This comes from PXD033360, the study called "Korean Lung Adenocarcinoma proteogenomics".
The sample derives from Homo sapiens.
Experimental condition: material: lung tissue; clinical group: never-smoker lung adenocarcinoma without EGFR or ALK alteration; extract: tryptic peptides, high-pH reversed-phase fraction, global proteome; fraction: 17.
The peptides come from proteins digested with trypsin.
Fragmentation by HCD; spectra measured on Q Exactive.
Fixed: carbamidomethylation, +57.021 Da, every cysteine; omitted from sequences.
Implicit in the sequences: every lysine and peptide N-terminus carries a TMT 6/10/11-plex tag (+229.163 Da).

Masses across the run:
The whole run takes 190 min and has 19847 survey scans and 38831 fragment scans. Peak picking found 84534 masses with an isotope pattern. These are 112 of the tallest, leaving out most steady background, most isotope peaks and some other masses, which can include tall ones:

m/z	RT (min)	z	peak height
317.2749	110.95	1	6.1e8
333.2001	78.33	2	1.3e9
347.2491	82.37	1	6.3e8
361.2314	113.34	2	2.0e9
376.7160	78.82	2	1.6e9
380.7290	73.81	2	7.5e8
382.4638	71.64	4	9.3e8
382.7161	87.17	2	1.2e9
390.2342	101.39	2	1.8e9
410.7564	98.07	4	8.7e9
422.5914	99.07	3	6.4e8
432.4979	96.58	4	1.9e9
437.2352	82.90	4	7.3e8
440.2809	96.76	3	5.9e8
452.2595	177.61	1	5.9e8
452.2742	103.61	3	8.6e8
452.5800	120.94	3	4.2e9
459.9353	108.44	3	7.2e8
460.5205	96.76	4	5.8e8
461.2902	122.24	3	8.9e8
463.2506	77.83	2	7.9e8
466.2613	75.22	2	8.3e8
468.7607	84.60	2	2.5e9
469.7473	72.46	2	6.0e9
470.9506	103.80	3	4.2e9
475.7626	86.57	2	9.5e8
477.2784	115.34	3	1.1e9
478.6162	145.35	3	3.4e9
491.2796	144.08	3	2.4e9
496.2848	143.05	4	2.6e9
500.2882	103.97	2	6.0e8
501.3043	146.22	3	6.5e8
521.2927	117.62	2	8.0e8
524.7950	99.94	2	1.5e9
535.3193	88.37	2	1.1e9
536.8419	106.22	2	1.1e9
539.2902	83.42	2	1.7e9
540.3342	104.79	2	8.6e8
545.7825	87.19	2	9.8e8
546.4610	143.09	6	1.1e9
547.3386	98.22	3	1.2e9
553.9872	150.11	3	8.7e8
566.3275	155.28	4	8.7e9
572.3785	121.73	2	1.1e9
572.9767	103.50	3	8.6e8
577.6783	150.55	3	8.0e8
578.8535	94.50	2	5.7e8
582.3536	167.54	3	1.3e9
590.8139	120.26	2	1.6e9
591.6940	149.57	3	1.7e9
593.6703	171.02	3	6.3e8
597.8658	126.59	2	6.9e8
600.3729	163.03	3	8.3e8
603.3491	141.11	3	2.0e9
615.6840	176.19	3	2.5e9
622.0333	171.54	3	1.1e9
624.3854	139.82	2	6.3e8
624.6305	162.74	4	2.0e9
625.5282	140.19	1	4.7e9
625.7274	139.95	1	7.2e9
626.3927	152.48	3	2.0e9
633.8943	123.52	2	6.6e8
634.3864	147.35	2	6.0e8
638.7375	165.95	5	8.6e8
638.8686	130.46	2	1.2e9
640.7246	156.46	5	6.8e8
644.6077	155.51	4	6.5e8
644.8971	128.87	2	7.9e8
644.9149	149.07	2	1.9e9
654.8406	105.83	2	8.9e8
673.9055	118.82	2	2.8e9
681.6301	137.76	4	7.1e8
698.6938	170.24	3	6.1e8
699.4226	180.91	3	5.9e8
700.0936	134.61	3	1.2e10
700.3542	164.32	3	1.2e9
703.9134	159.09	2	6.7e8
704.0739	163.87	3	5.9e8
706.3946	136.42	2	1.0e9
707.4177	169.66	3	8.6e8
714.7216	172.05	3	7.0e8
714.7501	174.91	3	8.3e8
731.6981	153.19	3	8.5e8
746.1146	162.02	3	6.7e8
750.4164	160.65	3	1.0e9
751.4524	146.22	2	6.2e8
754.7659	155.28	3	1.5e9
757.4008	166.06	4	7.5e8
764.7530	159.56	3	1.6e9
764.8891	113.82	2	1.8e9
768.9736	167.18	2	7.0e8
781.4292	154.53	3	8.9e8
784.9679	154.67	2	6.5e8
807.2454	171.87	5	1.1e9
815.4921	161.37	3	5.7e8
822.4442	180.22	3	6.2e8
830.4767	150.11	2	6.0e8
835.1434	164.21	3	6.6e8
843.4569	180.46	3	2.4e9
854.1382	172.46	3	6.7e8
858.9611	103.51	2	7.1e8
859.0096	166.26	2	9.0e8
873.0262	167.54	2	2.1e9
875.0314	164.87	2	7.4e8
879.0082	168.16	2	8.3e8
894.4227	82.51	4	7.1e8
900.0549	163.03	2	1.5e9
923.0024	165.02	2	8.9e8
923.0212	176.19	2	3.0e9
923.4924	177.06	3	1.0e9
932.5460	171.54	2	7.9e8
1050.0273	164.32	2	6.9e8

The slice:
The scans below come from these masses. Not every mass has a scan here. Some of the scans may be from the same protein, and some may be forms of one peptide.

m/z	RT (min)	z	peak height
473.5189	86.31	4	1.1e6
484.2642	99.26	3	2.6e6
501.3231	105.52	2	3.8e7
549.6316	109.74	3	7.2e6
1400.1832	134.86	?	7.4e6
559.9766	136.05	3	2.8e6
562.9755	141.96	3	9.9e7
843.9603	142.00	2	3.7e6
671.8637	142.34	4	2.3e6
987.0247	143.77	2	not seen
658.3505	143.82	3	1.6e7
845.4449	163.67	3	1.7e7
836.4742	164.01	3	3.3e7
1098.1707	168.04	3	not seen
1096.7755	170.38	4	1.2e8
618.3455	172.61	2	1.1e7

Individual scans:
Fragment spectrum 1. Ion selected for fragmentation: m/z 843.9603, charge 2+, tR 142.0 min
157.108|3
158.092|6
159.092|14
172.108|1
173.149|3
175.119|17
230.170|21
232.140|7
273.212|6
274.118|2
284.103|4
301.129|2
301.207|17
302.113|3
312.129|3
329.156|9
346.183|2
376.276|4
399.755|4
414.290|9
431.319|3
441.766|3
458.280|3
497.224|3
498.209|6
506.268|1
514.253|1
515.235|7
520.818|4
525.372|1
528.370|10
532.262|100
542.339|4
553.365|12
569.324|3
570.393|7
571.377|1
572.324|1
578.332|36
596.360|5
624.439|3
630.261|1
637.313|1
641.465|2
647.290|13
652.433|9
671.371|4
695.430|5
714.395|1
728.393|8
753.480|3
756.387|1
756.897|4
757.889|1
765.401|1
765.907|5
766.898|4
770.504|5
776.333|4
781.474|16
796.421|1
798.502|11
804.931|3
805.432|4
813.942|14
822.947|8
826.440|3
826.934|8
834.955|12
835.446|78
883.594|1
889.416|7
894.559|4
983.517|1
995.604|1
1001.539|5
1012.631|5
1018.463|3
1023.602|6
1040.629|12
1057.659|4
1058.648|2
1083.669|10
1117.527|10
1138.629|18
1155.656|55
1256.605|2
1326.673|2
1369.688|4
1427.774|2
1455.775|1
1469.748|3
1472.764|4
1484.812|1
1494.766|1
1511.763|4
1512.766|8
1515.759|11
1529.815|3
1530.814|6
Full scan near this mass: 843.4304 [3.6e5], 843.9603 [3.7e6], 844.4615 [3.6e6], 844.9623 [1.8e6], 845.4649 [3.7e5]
ID: ALRVELEDWNGR
Confidence: 0.99
From: Fibrinogen gamma chain (FGG, P02679)
Fragment matches: [(532.262, "y(4)"), (835.446, "parent-NH3(2+)"), (1155.656, "b(8)"), (578.332, "b(8)(2+)"), (230.170, "whole tag"), (1138.629, "b(8)-NH3"), (301.207, "b(1)"), (175.119, "y(1)"), (781.474, "b(5)-NH3"), (159.092, "W immonium"), (647.290, "y(5)"), (1040.629, "b(7)"), (553.365, "b(3)-NH3"), (834.955, "parent-H2O(2+)"), (798.502, "b(5)"), (1117.527, "y(9)"), (329.156, "y(3)-NH3"), (414.290, "b(2)"), (652.433, "b(4)-NH3"), (728.393, "b(10)(2+)"), (889.416, "y(7)"), (232.140, "y(2)"), (570.393, "b(3)"), (515.235, "y(4)-NH3"), (158.092, "y(1)-NH3"), (273.212, "a(1)"), (1023.602, "b(7)-NH3"), (770.504, "a(5)"), (1012.631, "a(7)"), (894.559, "b(6)-NH3"), (1369.688, "y(11)-NH3"), (756.897, "b(11)(2+)"), (671.371, "b(9)(2+)"), (776.333, "y(6)"), (520.818, "b(7)(2+)"), (1018.463, "y(8)"), (302.113, "int. DW"), (157.108, "y(1)-H2O"), (569.324, "b(8)-H2O(2+)"), (1256.605, "y(10)-NH3"), (301.129, "int. WN"), (346.183, "y(3)"), (1427.774, "a(10)"), (274.118, "int. DW-CO"), (630.261, "y(5)-NH3"), (514.253, "y(4)-H2O"), (1455.775, "b(10)"), (637.313, "y(10)(2+)")]

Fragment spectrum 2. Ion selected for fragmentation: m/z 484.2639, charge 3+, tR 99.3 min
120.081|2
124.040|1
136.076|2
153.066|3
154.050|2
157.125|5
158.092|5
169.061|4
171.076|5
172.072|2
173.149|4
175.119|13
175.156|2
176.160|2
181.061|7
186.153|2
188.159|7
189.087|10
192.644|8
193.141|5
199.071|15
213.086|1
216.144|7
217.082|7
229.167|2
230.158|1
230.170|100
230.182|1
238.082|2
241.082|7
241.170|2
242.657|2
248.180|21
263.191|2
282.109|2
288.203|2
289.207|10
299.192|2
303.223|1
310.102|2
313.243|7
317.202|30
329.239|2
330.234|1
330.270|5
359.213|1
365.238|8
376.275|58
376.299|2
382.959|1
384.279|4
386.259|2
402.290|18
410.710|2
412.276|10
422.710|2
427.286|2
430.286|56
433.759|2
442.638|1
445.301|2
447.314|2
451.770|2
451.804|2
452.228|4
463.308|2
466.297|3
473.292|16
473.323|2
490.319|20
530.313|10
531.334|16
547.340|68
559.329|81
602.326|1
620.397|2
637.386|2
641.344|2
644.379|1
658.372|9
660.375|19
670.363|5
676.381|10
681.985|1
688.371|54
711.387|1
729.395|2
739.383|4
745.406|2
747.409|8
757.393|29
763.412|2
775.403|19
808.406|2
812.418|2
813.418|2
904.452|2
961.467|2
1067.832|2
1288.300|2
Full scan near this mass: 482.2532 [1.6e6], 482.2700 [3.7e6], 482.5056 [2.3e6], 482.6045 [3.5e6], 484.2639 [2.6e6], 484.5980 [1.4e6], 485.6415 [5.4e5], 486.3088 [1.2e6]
ID: SLEESEGNK
Confidence: 0.99
From: Cytoskeleton-associated protein 4 (CKAP4, Q07065)
Fragment matches: [(230.170, "whole tag"), (559.329, "b(3)"), (547.340, "y(3)"), (376.275, "y(1)"), (430.286, "b(2)"), (688.371, "b(4)"), (317.202, "b(1)"), (757.393, "b(5)-H2O"), (490.319, "y(2)"), (660.375, "a(4)"), (775.403, "b(5)"), (402.290, "a(2)"), (473.292, "y(2)-NH3"), (531.334, "a(3)"), (199.071, "int. ES-H2O"), (676.381, "y(4)"), (530.313, "y(3)-NH3"), (412.276, "b(2)-H2O"), (289.207, "a(1)"), (189.087, "int. ES-CO"), (658.372, "y(4)-H2O"), (747.409, "a(5)"), (217.082, "int. ES"), (670.363, "b(4)-H2O"), (961.467, "b(7)"), (745.406, "y(5)-H2O"), (172.072, "int. GN"), (763.412, "y(5)"), (904.452, "b(6)")]

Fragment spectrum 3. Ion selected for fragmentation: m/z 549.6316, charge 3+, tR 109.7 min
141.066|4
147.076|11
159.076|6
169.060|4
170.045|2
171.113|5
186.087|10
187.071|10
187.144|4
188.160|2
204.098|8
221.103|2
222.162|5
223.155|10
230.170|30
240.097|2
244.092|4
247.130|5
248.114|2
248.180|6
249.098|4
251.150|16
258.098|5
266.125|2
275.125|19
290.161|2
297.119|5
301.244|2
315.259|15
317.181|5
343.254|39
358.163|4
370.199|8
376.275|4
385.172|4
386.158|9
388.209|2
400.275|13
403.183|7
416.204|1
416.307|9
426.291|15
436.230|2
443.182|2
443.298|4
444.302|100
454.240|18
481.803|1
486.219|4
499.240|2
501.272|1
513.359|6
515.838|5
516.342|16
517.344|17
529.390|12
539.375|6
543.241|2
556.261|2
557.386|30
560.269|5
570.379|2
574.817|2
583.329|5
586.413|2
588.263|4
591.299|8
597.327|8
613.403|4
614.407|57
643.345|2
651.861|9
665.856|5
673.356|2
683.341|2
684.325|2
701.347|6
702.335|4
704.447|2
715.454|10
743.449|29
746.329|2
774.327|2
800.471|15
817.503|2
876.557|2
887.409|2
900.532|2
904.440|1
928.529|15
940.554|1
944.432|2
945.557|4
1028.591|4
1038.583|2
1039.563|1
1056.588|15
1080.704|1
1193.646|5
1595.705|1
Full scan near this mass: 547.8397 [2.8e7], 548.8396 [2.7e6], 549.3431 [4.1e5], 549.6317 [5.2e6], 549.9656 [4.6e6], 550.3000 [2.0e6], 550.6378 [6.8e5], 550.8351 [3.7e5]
ID: LTIGEGQQHHLGGA
Confidence: 0.99
From: Fibrinogen gamma chain (FGG, P02679)
Fragment matches: [(444.302, "b(2)"), (614.407, "b(4)"), (343.254, "b(1)"), (230.170, "whole tag"), (557.386, "b(3)"), (743.449, "b(5)"), (275.125, "int. HH"), (454.240, "y(5)"), (251.150, "int. HL"), (928.529, "b(7)"), (315.259, "a(1)"), (426.291, "b(2)-H2O"), (1056.588, "b(8)"), (800.471, "b(6)"), (529.390, "a(3)"), (147.076, "y(2)"), (223.155, "int. HL-CO"), (715.454, "a(5)"), (186.087, "y(3)-H2O"), (187.071, "int. GE"), (416.307, "a(2)"), (591.299, "y(6)"), (597.327, "b(9)(2+)"), (204.098, "y(3)"), (403.183, "int. QHH"), (539.375, "b(3)-H2O"), (159.076, "int. GE-CO"), (247.130, "int. HH-CO"), (1193.646, "b(9)"), (665.856, "b(10)(2+)"), (317.181, "y(4)"), (171.113, "int. IG"), (702.335, "y(7)-NH3"), (169.060, "int. GE-H2O"), (1028.591, "a(8)"), (244.092, "int. GEG"), (1038.583, "b(8)-H2O"), (887.409, "y(9)-NH3"), (266.125, "int. QH"), (586.413, "a(4)"), (388.209, "int. HHL"), (900.532, "a(7)"), (904.440, "y(9)"), (1039.563, "b(8)-NH3")]

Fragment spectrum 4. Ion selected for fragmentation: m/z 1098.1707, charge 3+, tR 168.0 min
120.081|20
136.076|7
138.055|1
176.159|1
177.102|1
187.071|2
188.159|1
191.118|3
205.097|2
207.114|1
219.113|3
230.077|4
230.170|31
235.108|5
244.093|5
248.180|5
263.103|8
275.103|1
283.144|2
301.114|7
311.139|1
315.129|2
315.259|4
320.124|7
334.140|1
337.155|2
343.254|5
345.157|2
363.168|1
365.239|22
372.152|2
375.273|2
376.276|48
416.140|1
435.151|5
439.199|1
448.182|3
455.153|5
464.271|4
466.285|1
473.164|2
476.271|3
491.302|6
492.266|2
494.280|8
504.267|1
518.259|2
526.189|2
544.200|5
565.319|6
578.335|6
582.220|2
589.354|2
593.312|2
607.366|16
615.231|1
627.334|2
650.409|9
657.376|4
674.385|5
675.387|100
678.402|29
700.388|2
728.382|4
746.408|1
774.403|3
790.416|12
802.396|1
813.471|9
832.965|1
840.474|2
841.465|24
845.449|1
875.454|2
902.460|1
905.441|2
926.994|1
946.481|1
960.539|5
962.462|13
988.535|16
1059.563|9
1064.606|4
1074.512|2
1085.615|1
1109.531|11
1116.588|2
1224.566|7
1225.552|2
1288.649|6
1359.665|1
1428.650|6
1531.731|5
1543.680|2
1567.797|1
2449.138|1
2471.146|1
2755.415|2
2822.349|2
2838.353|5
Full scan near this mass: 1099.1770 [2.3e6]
ID: LTYAYFAGGDAGDAFDGFDFGDDPSDK
Confidence: 0.99
From: Fibrinogen gamma chain (FGG, P02679)
Fragment matches: [(675.387, "y(4)"), (376.276, "y(1)"), (230.170, "whole tag"), (678.402, "b(4)"), (841.465, "b(5)"), (120.081, "F immonium"), (607.366, "b(3)"), (988.535, "b(6)"), (962.462, "y(7)"), (790.416, "y(5)"), (1109.531, "y(8)"), (813.471, "a(5)"), (1059.563, "b(7)"), (650.409, "a(4)"), (263.103, "int. FD"), (1224.566, "y(9)"), (320.124, "int. FDG"), (136.076, "Y immonium"), (301.114, "int. AGGD"), (1288.649, "b(10)"), (578.335, "y(3)"), (491.302, "y(2)"), (1428.650, "y(11)"), (435.151, "int. DGFD"), (235.108, "int. YA"), (343.254, "b(1)"), (960.539, "a(6)"), (244.093, "int. GDA"), (1531.731, "b(13)"), (230.077, "int. GGD"), (657.376, "y(4)-H2O"), (315.259, "a(1)"), (191.118, "int. FA-CO"), (219.113, "int. FA"), (589.354, "b(3)-H2O"), (905.441, "y(6)"), (205.097, "int. GF"), (1116.588, "b(8)"), (187.071, "int. DA"), (283.144, "int. YF-CO"), (1543.680, "y(12)"), (315.129, "int. AGDA"), (311.139, "int. YF"), (207.114, "int. YA-CO"), (177.102, "int. GF-CO"), (334.140, "int. DAF"), (439.199, "int. YFAG")]

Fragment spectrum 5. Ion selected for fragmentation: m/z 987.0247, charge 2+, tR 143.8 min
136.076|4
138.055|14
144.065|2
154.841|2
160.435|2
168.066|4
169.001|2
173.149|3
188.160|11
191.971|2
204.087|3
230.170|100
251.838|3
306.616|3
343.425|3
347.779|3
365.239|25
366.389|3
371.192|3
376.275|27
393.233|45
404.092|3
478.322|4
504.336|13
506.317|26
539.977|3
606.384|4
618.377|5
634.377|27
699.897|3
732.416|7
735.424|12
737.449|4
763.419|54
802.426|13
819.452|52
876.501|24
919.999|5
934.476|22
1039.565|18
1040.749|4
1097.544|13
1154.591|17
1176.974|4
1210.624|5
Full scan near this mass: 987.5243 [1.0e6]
ID: YLQEIYN(+0.98)SNNQK
Confidence: 0.99
From: Fibrinogen gamma chain (FGG, P02679)
Fragment matches: [(230.170, "whole tag"), (763.419, "b(4)"), (819.452, "y(5)"), (393.233, "b(1)"), (634.377, "b(3)"), (376.275, "y(1)"), (506.317, "b(2)"), (365.239, "a(1)"), (876.501, "b(5)"), (934.476, "y(6)"), (1039.565, "b(6)"), (1154.591, "b(7)"), (802.426, "y(5)-NH3"), (1097.544, "y(7)"), (504.336, "y(2)"), (735.424, "a(4)"), (732.416, "y(4)"), (1210.624, "y(8)"), (618.377, "y(3)"), (478.322, "a(2)"), (136.076, "Y immonium"), (606.384, "a(3)"), (371.192, "int. LQE")]

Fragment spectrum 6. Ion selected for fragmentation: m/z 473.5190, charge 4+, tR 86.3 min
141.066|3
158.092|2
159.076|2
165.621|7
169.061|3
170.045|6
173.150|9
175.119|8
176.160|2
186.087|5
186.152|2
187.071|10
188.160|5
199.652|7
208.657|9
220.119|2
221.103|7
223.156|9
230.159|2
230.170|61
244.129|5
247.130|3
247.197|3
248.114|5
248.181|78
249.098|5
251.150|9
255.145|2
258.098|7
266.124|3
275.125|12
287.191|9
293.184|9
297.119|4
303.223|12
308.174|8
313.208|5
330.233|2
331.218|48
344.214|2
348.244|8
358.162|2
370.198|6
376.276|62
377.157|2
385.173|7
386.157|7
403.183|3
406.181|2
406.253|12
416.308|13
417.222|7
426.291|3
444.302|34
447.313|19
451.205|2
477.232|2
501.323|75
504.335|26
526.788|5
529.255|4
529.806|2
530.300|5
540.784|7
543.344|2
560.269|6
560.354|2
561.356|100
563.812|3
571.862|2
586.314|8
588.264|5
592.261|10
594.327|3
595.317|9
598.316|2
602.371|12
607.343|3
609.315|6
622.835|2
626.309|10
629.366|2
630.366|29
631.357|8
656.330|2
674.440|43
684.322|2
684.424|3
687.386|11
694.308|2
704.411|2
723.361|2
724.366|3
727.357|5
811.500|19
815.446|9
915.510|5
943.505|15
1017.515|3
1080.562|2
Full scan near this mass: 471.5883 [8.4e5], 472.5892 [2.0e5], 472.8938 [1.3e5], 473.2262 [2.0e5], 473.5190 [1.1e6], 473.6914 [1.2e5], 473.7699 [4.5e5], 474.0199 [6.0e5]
ID: TIGEGQQHHLGGAK
Confidence: 0.99
From: Fibrinogen gamma chain (FGG, P02679)
Fragment matches: [(561.356, "y(4)"), (501.323, "b(3)"), (376.276, "y(1)"), (230.170, "whole tag"), (331.218, "b(1)"), (674.440, "y(5)"), (444.302, "b(2)"), (630.366, "b(4)"), (504.335, "y(3)"), (811.500, "y(6)"), (447.313, "y(2)"), (943.505, "b(7)"), (416.308, "a(2)"), (303.223, "a(1)"), (406.253, "y(6)(2+)"), (275.125, "int. HH"), (602.371, "a(4)"), (687.386, "b(5)"), (187.071, "int. GE"), (223.156, "int. HL-CO"), (251.150, "int. HL"), (815.446, "b(6)"), (631.357, "y(10)(2+)"), (308.174, "int. HLG"), (540.784, "b(8)(2+)"), (609.315, "b(9)(2+)"), (186.087, "int. GQ"), (530.300, "y(8)-NH3(2+)"), (915.510, "a(7)"), (169.061, "int. GE-H2O"), (266.124, "int. QH"), (247.130, "int. HH-CO"), (426.291, "b(2)-H2O"), (403.183, "int. QHH"), (594.327, "y(9)-NH3(2+)"), (158.092, "int. GQ-CO"), (1080.562, "b(8)"), (159.076, "int. GE-CO"), (622.835, "y(10)-NH3(2+)"), (543.344, "y(4)-H2O"), (451.205, "int. GQQH")]

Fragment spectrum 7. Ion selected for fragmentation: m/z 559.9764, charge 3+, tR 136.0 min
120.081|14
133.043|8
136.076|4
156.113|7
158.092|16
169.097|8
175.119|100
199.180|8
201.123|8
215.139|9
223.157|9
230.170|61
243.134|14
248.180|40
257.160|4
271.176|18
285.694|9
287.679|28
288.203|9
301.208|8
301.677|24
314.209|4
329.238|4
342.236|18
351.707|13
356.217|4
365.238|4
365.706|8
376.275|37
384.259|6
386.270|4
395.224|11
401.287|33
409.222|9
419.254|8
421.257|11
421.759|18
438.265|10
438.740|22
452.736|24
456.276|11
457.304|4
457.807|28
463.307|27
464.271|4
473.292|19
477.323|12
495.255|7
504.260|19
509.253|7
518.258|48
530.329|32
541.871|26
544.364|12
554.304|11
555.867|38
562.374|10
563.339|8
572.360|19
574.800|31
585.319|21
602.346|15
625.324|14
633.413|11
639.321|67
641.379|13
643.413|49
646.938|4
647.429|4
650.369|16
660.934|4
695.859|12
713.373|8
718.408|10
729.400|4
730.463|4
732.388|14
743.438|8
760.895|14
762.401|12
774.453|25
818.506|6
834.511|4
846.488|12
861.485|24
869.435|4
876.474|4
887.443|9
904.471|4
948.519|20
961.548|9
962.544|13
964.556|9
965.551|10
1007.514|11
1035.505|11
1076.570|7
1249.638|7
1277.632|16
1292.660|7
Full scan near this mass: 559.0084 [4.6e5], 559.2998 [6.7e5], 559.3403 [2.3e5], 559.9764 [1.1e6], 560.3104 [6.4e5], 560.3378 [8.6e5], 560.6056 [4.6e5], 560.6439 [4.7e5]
ID: RSEQSSMLELLR
Confidence: 0.99
From: Vacuolar protein sorting-associated protein 53 homolog (VPS53, Q5VIR6)
Fragment matches: [(175.119, "y(1)"), (639.321, "b(9)(2+)"), (230.170, "whole tag"), (643.413, "y(5)"), (518.258, "b(7)(2+)"), (401.287, "y(3)"), (530.329, "y(4)"), (574.800, "b(8)(2+)"), (774.453, "y(6)"), (452.736, "b(6)(2+)"), (861.485, "y(7)"), (301.677, "b(3)(2+)"), (585.319, "b(3)-NH3"), (948.519, "y(8)"), (271.176, "y(2)-NH3"), (158.092, "y(1)-NH3"), (1277.632, "b(9)"), (602.346, "b(3)"), (243.134, "int. LE"), (695.859, "b(10)(2+)"), (1035.505, "b(7)"), (456.276, "b(2)-NH3"), (1007.514, "a(7)"), (554.304, "parent-NH3(3+)"), (409.222, "b(5)(2+)"), (215.139, "int. LE-CO"), (288.203, "y(2)"), (887.443, "b(6)-NH3"), (713.373, "b(4)-NH3"), (365.706, "b(4)(2+)"), (1076.570, "y(9)"), (509.253, "b(7)-H2O(2+)"), (1249.638, "a(9)"), (1292.660, "y(11)"), (384.259, "y(3)-NH3"), (356.217, "int. LEL"), (904.471, "b(6)"), (876.474, "a(6)"), (386.270, "b(1)")]

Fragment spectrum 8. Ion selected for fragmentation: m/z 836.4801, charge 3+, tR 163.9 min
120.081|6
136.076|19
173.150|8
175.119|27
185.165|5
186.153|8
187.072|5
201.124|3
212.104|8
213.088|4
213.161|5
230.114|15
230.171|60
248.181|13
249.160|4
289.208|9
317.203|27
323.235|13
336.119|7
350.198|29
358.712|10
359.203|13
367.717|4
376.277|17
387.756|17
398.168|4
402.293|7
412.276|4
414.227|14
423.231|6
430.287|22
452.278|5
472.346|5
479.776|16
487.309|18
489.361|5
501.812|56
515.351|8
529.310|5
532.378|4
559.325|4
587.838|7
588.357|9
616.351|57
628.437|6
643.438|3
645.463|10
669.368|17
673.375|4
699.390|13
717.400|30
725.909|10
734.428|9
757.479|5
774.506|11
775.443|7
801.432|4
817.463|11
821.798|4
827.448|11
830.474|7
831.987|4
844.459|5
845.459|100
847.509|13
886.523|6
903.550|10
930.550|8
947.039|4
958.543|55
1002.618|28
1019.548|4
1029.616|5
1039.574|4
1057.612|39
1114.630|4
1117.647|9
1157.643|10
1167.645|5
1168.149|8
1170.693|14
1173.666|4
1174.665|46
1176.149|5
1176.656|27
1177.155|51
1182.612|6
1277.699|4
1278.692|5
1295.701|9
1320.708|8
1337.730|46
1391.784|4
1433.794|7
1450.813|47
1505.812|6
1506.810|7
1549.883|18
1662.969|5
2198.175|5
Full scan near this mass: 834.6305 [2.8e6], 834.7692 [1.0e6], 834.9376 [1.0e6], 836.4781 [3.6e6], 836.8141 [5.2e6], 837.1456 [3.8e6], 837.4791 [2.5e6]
ID: SLGETQLVLYGDVEELKR
Confidence: 0.90
From: Cytoskeleton-associated protein 4 (CKAP4, Q07065)
Fragment matches: [(845.459, "b(6)"), (230.171, "whole tag"), (616.351, "b(4)"), (501.812, "y(6)(2+)"), (958.543, "b(7)"), (1450.813, "y(10)"), (1174.665, "y(8)"), (1337.730, "y(9)"), (1057.612, "b(8)"), (717.400, "b(5)"), (1002.618, "y(6)"), (317.203, "b(1)"), (175.119, "y(1)"), (430.287, "b(2)"), (136.076, "Y immonium"), (1549.883, "y(11)"), (487.309, "b(3)"), (387.756, "y(4)(2+)"), (669.368, "y(9)(2+)"), (230.114, "int. TQ"), (1170.693, "b(9)"), (699.390, "b(5)-H2O"), (323.235, "y(3)(2+)"), (827.448, "b(6)-H2O"), (774.506, "y(4)"), (817.463, "a(6)"), (645.463, "y(3)"), (1157.643, "y(8)-NH3"), (903.550, "y(5)"), (725.909, "y(10)(2+)"), (588.357, "a(4)"), (289.208, "a(1)"), (1117.647, "y(7)"), (930.550, "a(7)"), (1320.708, "y(9)-NH3"), (212.104, "int. TQ-H2O"), (515.351, "y(2)-NH3"), (402.293, "a(2)"), (775.443, "y(11)(2+)"), (587.838, "y(8)(2+)"), (830.474, "parent-H2O(3+)"), (1433.794, "y(10)-NH3"), (1506.810, "b(12)+i"), (336.119, "int. YGD"), (1505.812, "b(12)"), (628.437, "y(3)-NH3"), (886.523, "y(5)-NH3"), (185.165, "int. LV-CO"), (1029.616, "a(8)"), (452.278, "y(5)(2+)"), (757.479, "y(4)-NH3"), (187.072, "int. GE"), (213.161, "int. LV"), (1662.969, "y(12)"), (559.325, "y(7)(2+)"), (831.987, "y(12)(2+)"), (532.378, "y(2)"), (1039.574, "y(16)(2+)"), (412.276, "b(2)-H2O")]

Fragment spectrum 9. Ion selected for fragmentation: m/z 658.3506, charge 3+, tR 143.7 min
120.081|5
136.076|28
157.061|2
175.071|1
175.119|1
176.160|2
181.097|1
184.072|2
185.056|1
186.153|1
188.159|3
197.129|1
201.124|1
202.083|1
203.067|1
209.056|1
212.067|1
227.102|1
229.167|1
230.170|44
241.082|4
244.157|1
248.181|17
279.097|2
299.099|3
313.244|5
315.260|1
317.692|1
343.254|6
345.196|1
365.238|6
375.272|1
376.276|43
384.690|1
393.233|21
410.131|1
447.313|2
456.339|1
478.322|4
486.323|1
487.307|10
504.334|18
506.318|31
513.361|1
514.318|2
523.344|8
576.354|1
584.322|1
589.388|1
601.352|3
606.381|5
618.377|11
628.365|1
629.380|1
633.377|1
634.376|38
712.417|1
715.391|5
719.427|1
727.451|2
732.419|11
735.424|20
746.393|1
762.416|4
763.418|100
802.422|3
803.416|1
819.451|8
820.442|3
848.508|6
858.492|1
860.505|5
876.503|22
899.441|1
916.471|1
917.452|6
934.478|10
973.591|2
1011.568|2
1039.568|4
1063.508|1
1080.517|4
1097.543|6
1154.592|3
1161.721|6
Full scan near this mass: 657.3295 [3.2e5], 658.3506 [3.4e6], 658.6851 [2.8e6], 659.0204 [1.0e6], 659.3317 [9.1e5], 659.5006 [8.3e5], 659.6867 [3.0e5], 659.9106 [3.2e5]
The same neutral mass as scan 5, in a different charge state and at about the same time. Recurring here: that scan's b(7), y(1), y(2), y(3), y(4), y(5), y(6) and y(7).
ID: YLQEIYN(+0.98)SNNQK
Confidence: 0.99
From: Fibrinogen gamma chain (FGG, P02679)
Fragment matches: [(763.418, "b(4)"), (230.170, "whole tag"), (376.276, "y(1)"), (634.376, "b(3)"), (506.318, "b(2)"), (136.076, "Y immonium"), (876.503, "b(5)"), (393.233, "b(1)"), (735.424, "a(4)"), (504.334, "y(2)"), (618.377, "y(3)"), (732.419, "y(4)"), (934.478, "y(6)"), (487.307, "y(2)-NH3"), (819.451, "y(5)"), (917.452, "y(6)-NH3"), (365.238, "a(1)"), (1097.543, "y(7)"), (848.508, "a(5)"), (715.391, "y(4)-NH3"), (606.381, "a(3)"), (478.322, "a(2)"), (1039.568, "b(6)"), (1080.517, "y(7)-NH3"), (802.422, "y(5)-NH3"), (1154.592, "b(7)"), (601.352, "y(3)-NH3"), (1011.568, "a(6)"), (184.072, "int. SN-H2O"), (279.097, "int. YN(+0.98)"), (175.071, "int. N(+0.98)S-CO"), (203.067, "int. N(+0.98)S"), (244.157, "y(2)-NH3(2+)"), (202.083, "int. SN"), (916.471, "y(6)-H2O"), (746.393, "b(4)-NH3"), (858.492, "b(5)-H2O"), (486.323, "y(2)-H2O"), (185.056, "int. N(+0.98)S-H2O")]

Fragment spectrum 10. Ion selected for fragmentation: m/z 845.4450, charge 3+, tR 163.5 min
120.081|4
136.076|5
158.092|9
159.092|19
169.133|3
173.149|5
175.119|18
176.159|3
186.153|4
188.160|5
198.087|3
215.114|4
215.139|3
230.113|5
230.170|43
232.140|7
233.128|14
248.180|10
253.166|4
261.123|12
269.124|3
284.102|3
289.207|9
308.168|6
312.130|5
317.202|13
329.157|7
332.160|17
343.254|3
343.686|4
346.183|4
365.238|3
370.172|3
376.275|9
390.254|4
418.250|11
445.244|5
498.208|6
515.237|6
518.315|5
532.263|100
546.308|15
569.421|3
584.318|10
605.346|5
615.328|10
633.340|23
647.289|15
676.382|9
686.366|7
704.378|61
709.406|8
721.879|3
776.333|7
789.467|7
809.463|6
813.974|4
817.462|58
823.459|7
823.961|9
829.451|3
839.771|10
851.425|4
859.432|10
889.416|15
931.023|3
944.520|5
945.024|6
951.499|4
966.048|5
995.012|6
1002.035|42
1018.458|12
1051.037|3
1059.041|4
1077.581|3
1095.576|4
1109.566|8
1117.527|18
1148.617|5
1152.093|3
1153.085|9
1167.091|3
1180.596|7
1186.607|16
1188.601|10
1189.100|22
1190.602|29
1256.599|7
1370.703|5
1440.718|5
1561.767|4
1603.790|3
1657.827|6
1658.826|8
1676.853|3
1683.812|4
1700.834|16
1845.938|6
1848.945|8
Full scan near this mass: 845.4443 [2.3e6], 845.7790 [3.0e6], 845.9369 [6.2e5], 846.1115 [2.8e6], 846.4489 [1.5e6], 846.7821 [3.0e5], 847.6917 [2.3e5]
Against scan 1, the neutral mass is about 847.41 Da heavier. Shared peaks include that scan's y(2), y(3), y(4), y(5), y(6), y(7), y(8) and y(9). Shifted by that mass, divided by the ion's charge: that scan's b(1) to 1148.617 (b(9) here), b(7)(2+) to 944.520 (b(15)(2+) here), b(8)(2+) to 1002.035 (b(16)(2+) here), b(10)(2+) to 1152.093 (b(18)(2+) here).
ID: STQSAIPYALRVELEDWNGR
Confidence: 0.99
From: Fibrinogen gamma chain (FGG, P02679)
Fragment matches: [(532.263, "y(4)"), (704.378, "b(5)"), (817.462, "b(6)"), (230.170, "whole tag"), (1002.035, "b(16)(2+)"), (633.340, "b(4)"), (159.092, "W immonium"), (1117.527, "y(9)"), (175.119, "y(1)"), (332.160, "int. PYA"), (1700.834, "y(14)-NH3"), (546.308, "b(3)"), (647.289, "y(5)"), (889.416, "y(7)"), (233.128, "int. PY-CO"), (317.202, "b(1)"), (261.123, "int. PY"), (1018.458, "y(8)"), (418.250, "b(2)"), (839.771, "parent-NH3(3+)"), (859.432, "y(14)(2+)"), (615.328, "b(4)-H2O"), (158.092, "y(1)-NH3"), (676.382, "a(5)"), (289.207, "a(1)"), (823.961, "b(13)(2+)+i"), (1109.566, "y(19)(2+)"), (709.406, "b(11)(2+)"), (823.459, "b(13)(2+)"), (789.467, "a(6)"), (232.140, "y(2)"), (776.333, "y(6)"), (329.157, "y(3)-NH3"), (1256.599, "y(10)-NH3"), (686.366, "b(5)-H2O"), (945.024, "b(15)(2+)+i"), (995.012, "y(17)(2+)"), (515.237, "y(4)-NH3"), (136.076, "Y immonium"), (944.520, "b(15)(2+)"), (518.315, "a(3)"), (230.113, "int. TQ"), (1440.718, "y(12)-NH3"), (1148.617, "b(9)"), (605.346, "a(4)"), (445.244, "int. AIPY"), (951.499, "y(16)(2+)"), (215.114, "y(2)-NH3"), (1059.041, "y(18)(2+)"), (390.254, "a(2)"), (346.183, "y(3)"), (1152.093, "b(18)(2+)"), (1603.790, "y(13)-NH3"), (1077.581, "b(8)")]

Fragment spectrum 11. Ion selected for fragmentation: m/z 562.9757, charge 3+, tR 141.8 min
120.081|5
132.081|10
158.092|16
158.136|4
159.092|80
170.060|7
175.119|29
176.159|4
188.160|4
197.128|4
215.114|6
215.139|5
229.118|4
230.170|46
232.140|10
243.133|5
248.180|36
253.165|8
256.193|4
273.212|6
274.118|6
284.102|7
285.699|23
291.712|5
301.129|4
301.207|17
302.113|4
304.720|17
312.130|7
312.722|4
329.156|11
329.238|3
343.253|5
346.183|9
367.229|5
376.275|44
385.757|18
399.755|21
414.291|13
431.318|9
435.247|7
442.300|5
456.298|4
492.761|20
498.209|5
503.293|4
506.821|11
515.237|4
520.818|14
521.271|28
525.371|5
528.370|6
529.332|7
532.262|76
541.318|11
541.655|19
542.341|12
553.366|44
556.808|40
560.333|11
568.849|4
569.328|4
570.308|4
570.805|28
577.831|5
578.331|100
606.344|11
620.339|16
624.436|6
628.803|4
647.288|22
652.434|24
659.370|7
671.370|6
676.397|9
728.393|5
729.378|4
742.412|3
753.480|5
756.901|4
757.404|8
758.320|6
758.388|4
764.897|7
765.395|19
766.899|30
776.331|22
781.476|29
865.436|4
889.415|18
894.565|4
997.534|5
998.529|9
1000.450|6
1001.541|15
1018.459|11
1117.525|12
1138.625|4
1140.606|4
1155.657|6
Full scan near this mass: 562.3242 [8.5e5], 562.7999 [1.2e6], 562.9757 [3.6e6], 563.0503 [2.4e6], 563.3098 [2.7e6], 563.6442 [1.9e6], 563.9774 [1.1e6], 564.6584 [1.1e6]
Same neutral mass as scan 1, in a different charge state and at about the same time. Shared peaks include that scan's y(2), y(3), y(4), y(5), y(6), y(7), y(8) and y(9).
ID: ALRVELEDWNGR
Confidence: 0.99
From: Fibrinogen gamma chain (FGG, P02679)
Fragment matches: [(578.331, "b(8)(2+)"), (159.092, "W immonium"), (532.262, "y(4)"), (230.170, "whole tag"), (553.366, "b(3)-NH3"), (175.119, "y(1)"), (781.476, "b(5)-NH3"), (652.434, "b(4)-NH3"), (285.699, "b(3)(2+)"), (647.288, "y(5)"), (776.331, "y(6)"), (399.755, "b(5)(2+)"), (889.415, "y(7)"), (301.207, "b(1)"), (158.092, "y(1)-NH3"), (520.818, "b(7)(2+)"), (414.291, "b(2)"), (1117.525, "y(9)"), (1018.459, "y(8)"), (329.156, "y(3)-NH3"), (232.140, "y(2)"), (346.183, "y(3)"), (757.404, "b(11)(2+)+i"), (671.370, "b(9)(2+)"), (1000.450, "y(8)-H2O"), (1155.657, "b(8)"), (215.114, "y(2)-NH3"), (758.320, "y(6)-H2O"), (273.212, "a(1)"), (274.118, "int. DW-CO"), (728.393, "b(10)(2+)"), (243.133, "int. EL"), (215.139, "int. EL-CO"), (301.129, "int. WN"), (628.803, "y(10)-NH3(2+)"), (756.901, "b(11)(2+)"), (569.328, "b(8)-H2O(2+)"), (515.237, "y(4)-NH3"), (1138.625, "b(8)-NH3"), (894.565, "b(6)-NH3"), (229.118, "int. VE"), (456.298, "b(6)(2+)"), (302.113, "int. DW")]

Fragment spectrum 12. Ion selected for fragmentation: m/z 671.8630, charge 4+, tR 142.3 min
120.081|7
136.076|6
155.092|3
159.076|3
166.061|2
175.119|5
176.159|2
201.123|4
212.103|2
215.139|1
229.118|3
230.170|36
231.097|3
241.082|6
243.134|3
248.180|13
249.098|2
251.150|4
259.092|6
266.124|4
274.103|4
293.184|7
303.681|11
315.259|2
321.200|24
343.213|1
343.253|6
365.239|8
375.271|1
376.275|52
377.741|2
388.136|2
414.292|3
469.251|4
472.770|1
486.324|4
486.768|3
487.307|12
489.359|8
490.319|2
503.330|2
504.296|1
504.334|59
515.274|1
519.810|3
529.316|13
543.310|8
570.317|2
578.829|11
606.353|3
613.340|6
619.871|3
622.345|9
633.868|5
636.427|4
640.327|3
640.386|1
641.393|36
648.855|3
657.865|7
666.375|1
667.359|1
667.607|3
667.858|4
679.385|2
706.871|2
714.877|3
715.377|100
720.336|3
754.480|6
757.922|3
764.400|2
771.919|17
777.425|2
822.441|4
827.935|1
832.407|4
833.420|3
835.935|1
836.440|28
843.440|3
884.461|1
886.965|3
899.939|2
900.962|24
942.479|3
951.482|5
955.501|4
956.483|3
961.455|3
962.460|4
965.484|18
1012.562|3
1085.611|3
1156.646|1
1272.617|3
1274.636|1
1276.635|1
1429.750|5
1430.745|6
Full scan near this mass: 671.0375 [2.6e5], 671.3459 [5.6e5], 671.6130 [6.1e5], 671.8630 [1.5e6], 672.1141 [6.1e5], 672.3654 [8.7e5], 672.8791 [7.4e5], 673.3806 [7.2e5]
ID: LADRESALASADLEEEIHQK selected as M+1
Confidence: 0.99
From: RNA-binding protein 34 (RBM34, P42696)
Fragment matches: [(715.377, "b(12)(2+)"), (504.334, "y(2)"), (376.275, "y(1)"), (641.393, "y(3)"), (230.170, "whole tag"), (836.440, "b(14)(2+)"), (900.962, "b(15)(2+)"), (321.200, "y(3)(2+)"), (965.484, "b(16)(2+)"), (771.919, "b(13)(2+)"), (529.316, "b(3)"), (487.307, "y(2)-NH3"), (578.829, "b(9)(2+)"), (622.345, "b(10)(2+)"), (543.310, "b(8)(2+)"), (657.865, "b(11)(2+)"), (613.340, "b(10)-H2O(2+)"), (1430.745, "b(12)+i"), (241.082, "int. EE-H2O"), (343.253, "b(1)"), (259.092, "int. EE"), (754.480, "y(4)"), (1429.750, "b(12)"), (266.124, "int. HQ"), (274.103, "int. SAD"), (486.324, "y(2)-H2O"), (251.150, "int. IH"), (667.858, "parent-NH3(4+)+2i"), (201.123, "int. DL-CO"), (955.501, "b(7)-NH3"), (159.076, "int. SA"), (667.607, "parent-NH3(4+)+i"), (486.768, "b(7)(2+)"), (243.134, "int. LE"), (229.118, "int. DL"), (1085.611, "b(8)"), (414.292, "b(2)"), (231.097, "int. EE-CO"), (956.483, "b(16)-H2O(2+)"), (648.855, "b(11)-H2O(2+)"), (1012.562, "y(6)"), (377.741, "y(4)(2+)"), (388.136, "int. EEE"), (570.317, "b(9)-NH3(2+)"), (706.871, "b(12)-NH3(2+)"), (315.259, "a(1)"), (764.400, "y(11)(2+)"), (827.935, "b(14)-NH3(2+)"), (1156.646, "b(9)"), (215.139, "int. LE-CO"), (884.461, "b(6)-NH3"), (343.213, "b(4)(2+)"), (667.359, "parent-NH3(4+)")]

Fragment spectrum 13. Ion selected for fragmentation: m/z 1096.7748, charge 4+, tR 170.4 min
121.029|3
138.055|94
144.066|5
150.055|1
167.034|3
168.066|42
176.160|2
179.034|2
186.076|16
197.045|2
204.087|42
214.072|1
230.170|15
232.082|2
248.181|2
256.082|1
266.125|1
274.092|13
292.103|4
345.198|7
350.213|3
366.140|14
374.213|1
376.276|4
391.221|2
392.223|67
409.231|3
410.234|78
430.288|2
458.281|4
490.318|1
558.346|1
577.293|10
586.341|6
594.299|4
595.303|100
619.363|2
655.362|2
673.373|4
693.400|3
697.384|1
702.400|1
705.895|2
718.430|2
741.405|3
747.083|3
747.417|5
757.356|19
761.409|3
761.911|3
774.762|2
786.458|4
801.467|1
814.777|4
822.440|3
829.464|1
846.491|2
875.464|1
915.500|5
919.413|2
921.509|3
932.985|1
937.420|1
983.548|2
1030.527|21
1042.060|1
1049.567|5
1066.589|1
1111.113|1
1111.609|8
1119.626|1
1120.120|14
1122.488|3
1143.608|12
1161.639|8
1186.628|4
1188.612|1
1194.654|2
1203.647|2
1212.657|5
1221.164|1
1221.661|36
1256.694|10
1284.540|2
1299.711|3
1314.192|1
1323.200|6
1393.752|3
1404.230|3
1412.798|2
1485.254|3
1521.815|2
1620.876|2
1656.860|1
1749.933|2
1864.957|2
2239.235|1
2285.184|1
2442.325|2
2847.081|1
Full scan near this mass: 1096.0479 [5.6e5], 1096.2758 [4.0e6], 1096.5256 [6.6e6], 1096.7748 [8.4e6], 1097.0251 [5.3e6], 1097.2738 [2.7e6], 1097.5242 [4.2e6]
ID: DLQSLEDILHQVENK plus an N-glycan near 2143 Da; its composition is open, taking the precursor as the M+2 isotope peak
Confidence: 0.90
From: Fibrinogen gamma chain (FGG, P02679)
Fragment matches: [(138.055, "HexNAc fragment oxonium"), (204.087, "HexNAc oxonium"), (168.066, "HexNAc-2H2O oxonium"), (1221.661, "Y1(2+)"), (1030.527, "b(7)"), (186.076, "HexNAc-H2O oxonium"), (230.170, "whole tag"), (1120.120, "Y0(2+)"), (366.140, "HexHexNAc oxonium"), (1143.608, "b(8)"), (1256.694, "b(9)"), (345.198, "b(1)"), (586.341, "b(3)"), (1323.200, "Y2(2+)"), (144.066, "HexNAc fragment oxonium"), (915.500, "b(6)"), (747.417, "Y0(3+)+i"), (376.276, "y(1)"), (673.373, "b(4)"), (786.458, "b(5)"), (458.281, "b(2)"), (814.777, "Y1(3+)"), (1393.752, "b(10)"), (761.911, "b(11)(2+)+i"), (1404.230, "Y3(2+)"), (761.409, "b(11)(2+)"), (747.083, "Y0(3+)"), (1485.254, "Y4(2+)"), (1521.815, "b(11)"), (983.548, "y(6)"), (2442.325, "Y1"), (846.491, "y(5)"), (718.430, "y(4)"), (655.362, "b(4)-H2O"), (1749.933, "b(13)"), (1620.876, "b(12)"), (430.288, "a(2)"), (619.363, "y(3)"), (697.384, "b(10)(2+)"), (2239.235, "Y0"), (490.318, "y(2)"), (266.125, "int. HQ"), (875.464, "b(13)(2+)"), (829.464, "y(5)-NH3"), (558.346, "a(3)")]

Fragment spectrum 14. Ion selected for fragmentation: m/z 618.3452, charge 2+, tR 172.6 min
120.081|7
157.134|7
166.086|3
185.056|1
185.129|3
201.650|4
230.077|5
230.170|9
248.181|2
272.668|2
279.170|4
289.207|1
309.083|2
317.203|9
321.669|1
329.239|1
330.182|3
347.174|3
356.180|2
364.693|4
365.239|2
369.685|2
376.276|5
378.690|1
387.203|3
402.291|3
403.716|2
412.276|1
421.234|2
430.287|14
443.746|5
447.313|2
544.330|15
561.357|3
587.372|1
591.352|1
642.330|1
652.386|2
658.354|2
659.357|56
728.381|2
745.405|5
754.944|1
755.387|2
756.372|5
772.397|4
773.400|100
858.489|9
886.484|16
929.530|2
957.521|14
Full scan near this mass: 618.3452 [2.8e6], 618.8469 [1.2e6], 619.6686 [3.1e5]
ID: SINDNIAIF
Confidence: 0.99
From: Cytoskeleton-associated protein 4 (CKAP4, Q07065)
Fragment matches: [(773.400, "b(5)"), (659.357, "b(4)"), (886.484, "b(6)"), (544.330, "b(3)"), (430.287, "b(2)"), (957.521, "b(7)"), (230.170, "whole tag"), (858.489, "a(6)"), (317.203, "b(1)"), (157.134, "int. IA-CO"), (120.081, "F immonium"), (745.405, "a(5)"), (230.077, "int. ND"), (756.372, "b(5)-NH3"), (279.170, "y(2)"), (402.291, "a(2)"), (166.086, "y(1)"), (185.129, "int. IA"), (755.387, "b(5)-H2O"), (929.530, "a(7)"), (642.330, "b(4)-NH3"), (412.276, "b(2)-H2O"), (289.207, "a(1)")]

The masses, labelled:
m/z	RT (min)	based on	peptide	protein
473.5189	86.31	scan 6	TIGEGQQHHLGGAK	FGG
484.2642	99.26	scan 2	SLEESEGNK	CKAP4
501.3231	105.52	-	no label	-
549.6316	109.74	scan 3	LTIGEGQQHHLGGA	FGG
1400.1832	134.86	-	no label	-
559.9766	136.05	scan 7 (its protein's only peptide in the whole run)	RSEQSSMLELLR	VPS53 (rests on one peptide)
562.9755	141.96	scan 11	ALRVELEDWNGR	FGG
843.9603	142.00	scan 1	ALRVELEDWNGR	FGG
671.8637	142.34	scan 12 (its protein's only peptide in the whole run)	LADRESALASADLEEEIHQK selected as M+1	RBM34 (rests on one peptide)
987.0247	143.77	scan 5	YLQEIYN(+0.98)SNNQK	FGG
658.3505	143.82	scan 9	YLQEIYN(+0.98)SNNQK	FGG
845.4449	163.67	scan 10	STQSAIPYALRVELEDWNGR	FGG
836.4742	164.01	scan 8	SLGETQLVLYGDVEELKR	CKAP4
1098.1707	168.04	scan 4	LTYAYFAGGDAGDAFDGFDFGDDPSDK	FGG
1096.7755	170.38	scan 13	DLQSLEDILHQVENK carrying about 2143 Da of N-glycan of unsettled composition, taking the precursor as the M+2 isotope peak	FGG
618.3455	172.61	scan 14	SINDNIAIF	CKAP4

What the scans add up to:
- Scans 1, 3, 4, 5, 6, 9, 10, 11 and 13: 7 peptides of Fibrinogen gamma chain (FGG, P02679). These scans cover residues 65-79, 135-146, 263-282, 302-328 and 418-432 of its 453 residues.
- Scans 2, 8 and 14: 3 peptides of Cytoskeleton-associated protein 4 (CKAP4, Q07065). These scans cover residues 247-255, 275-283 and 474-491 of its 602 residues.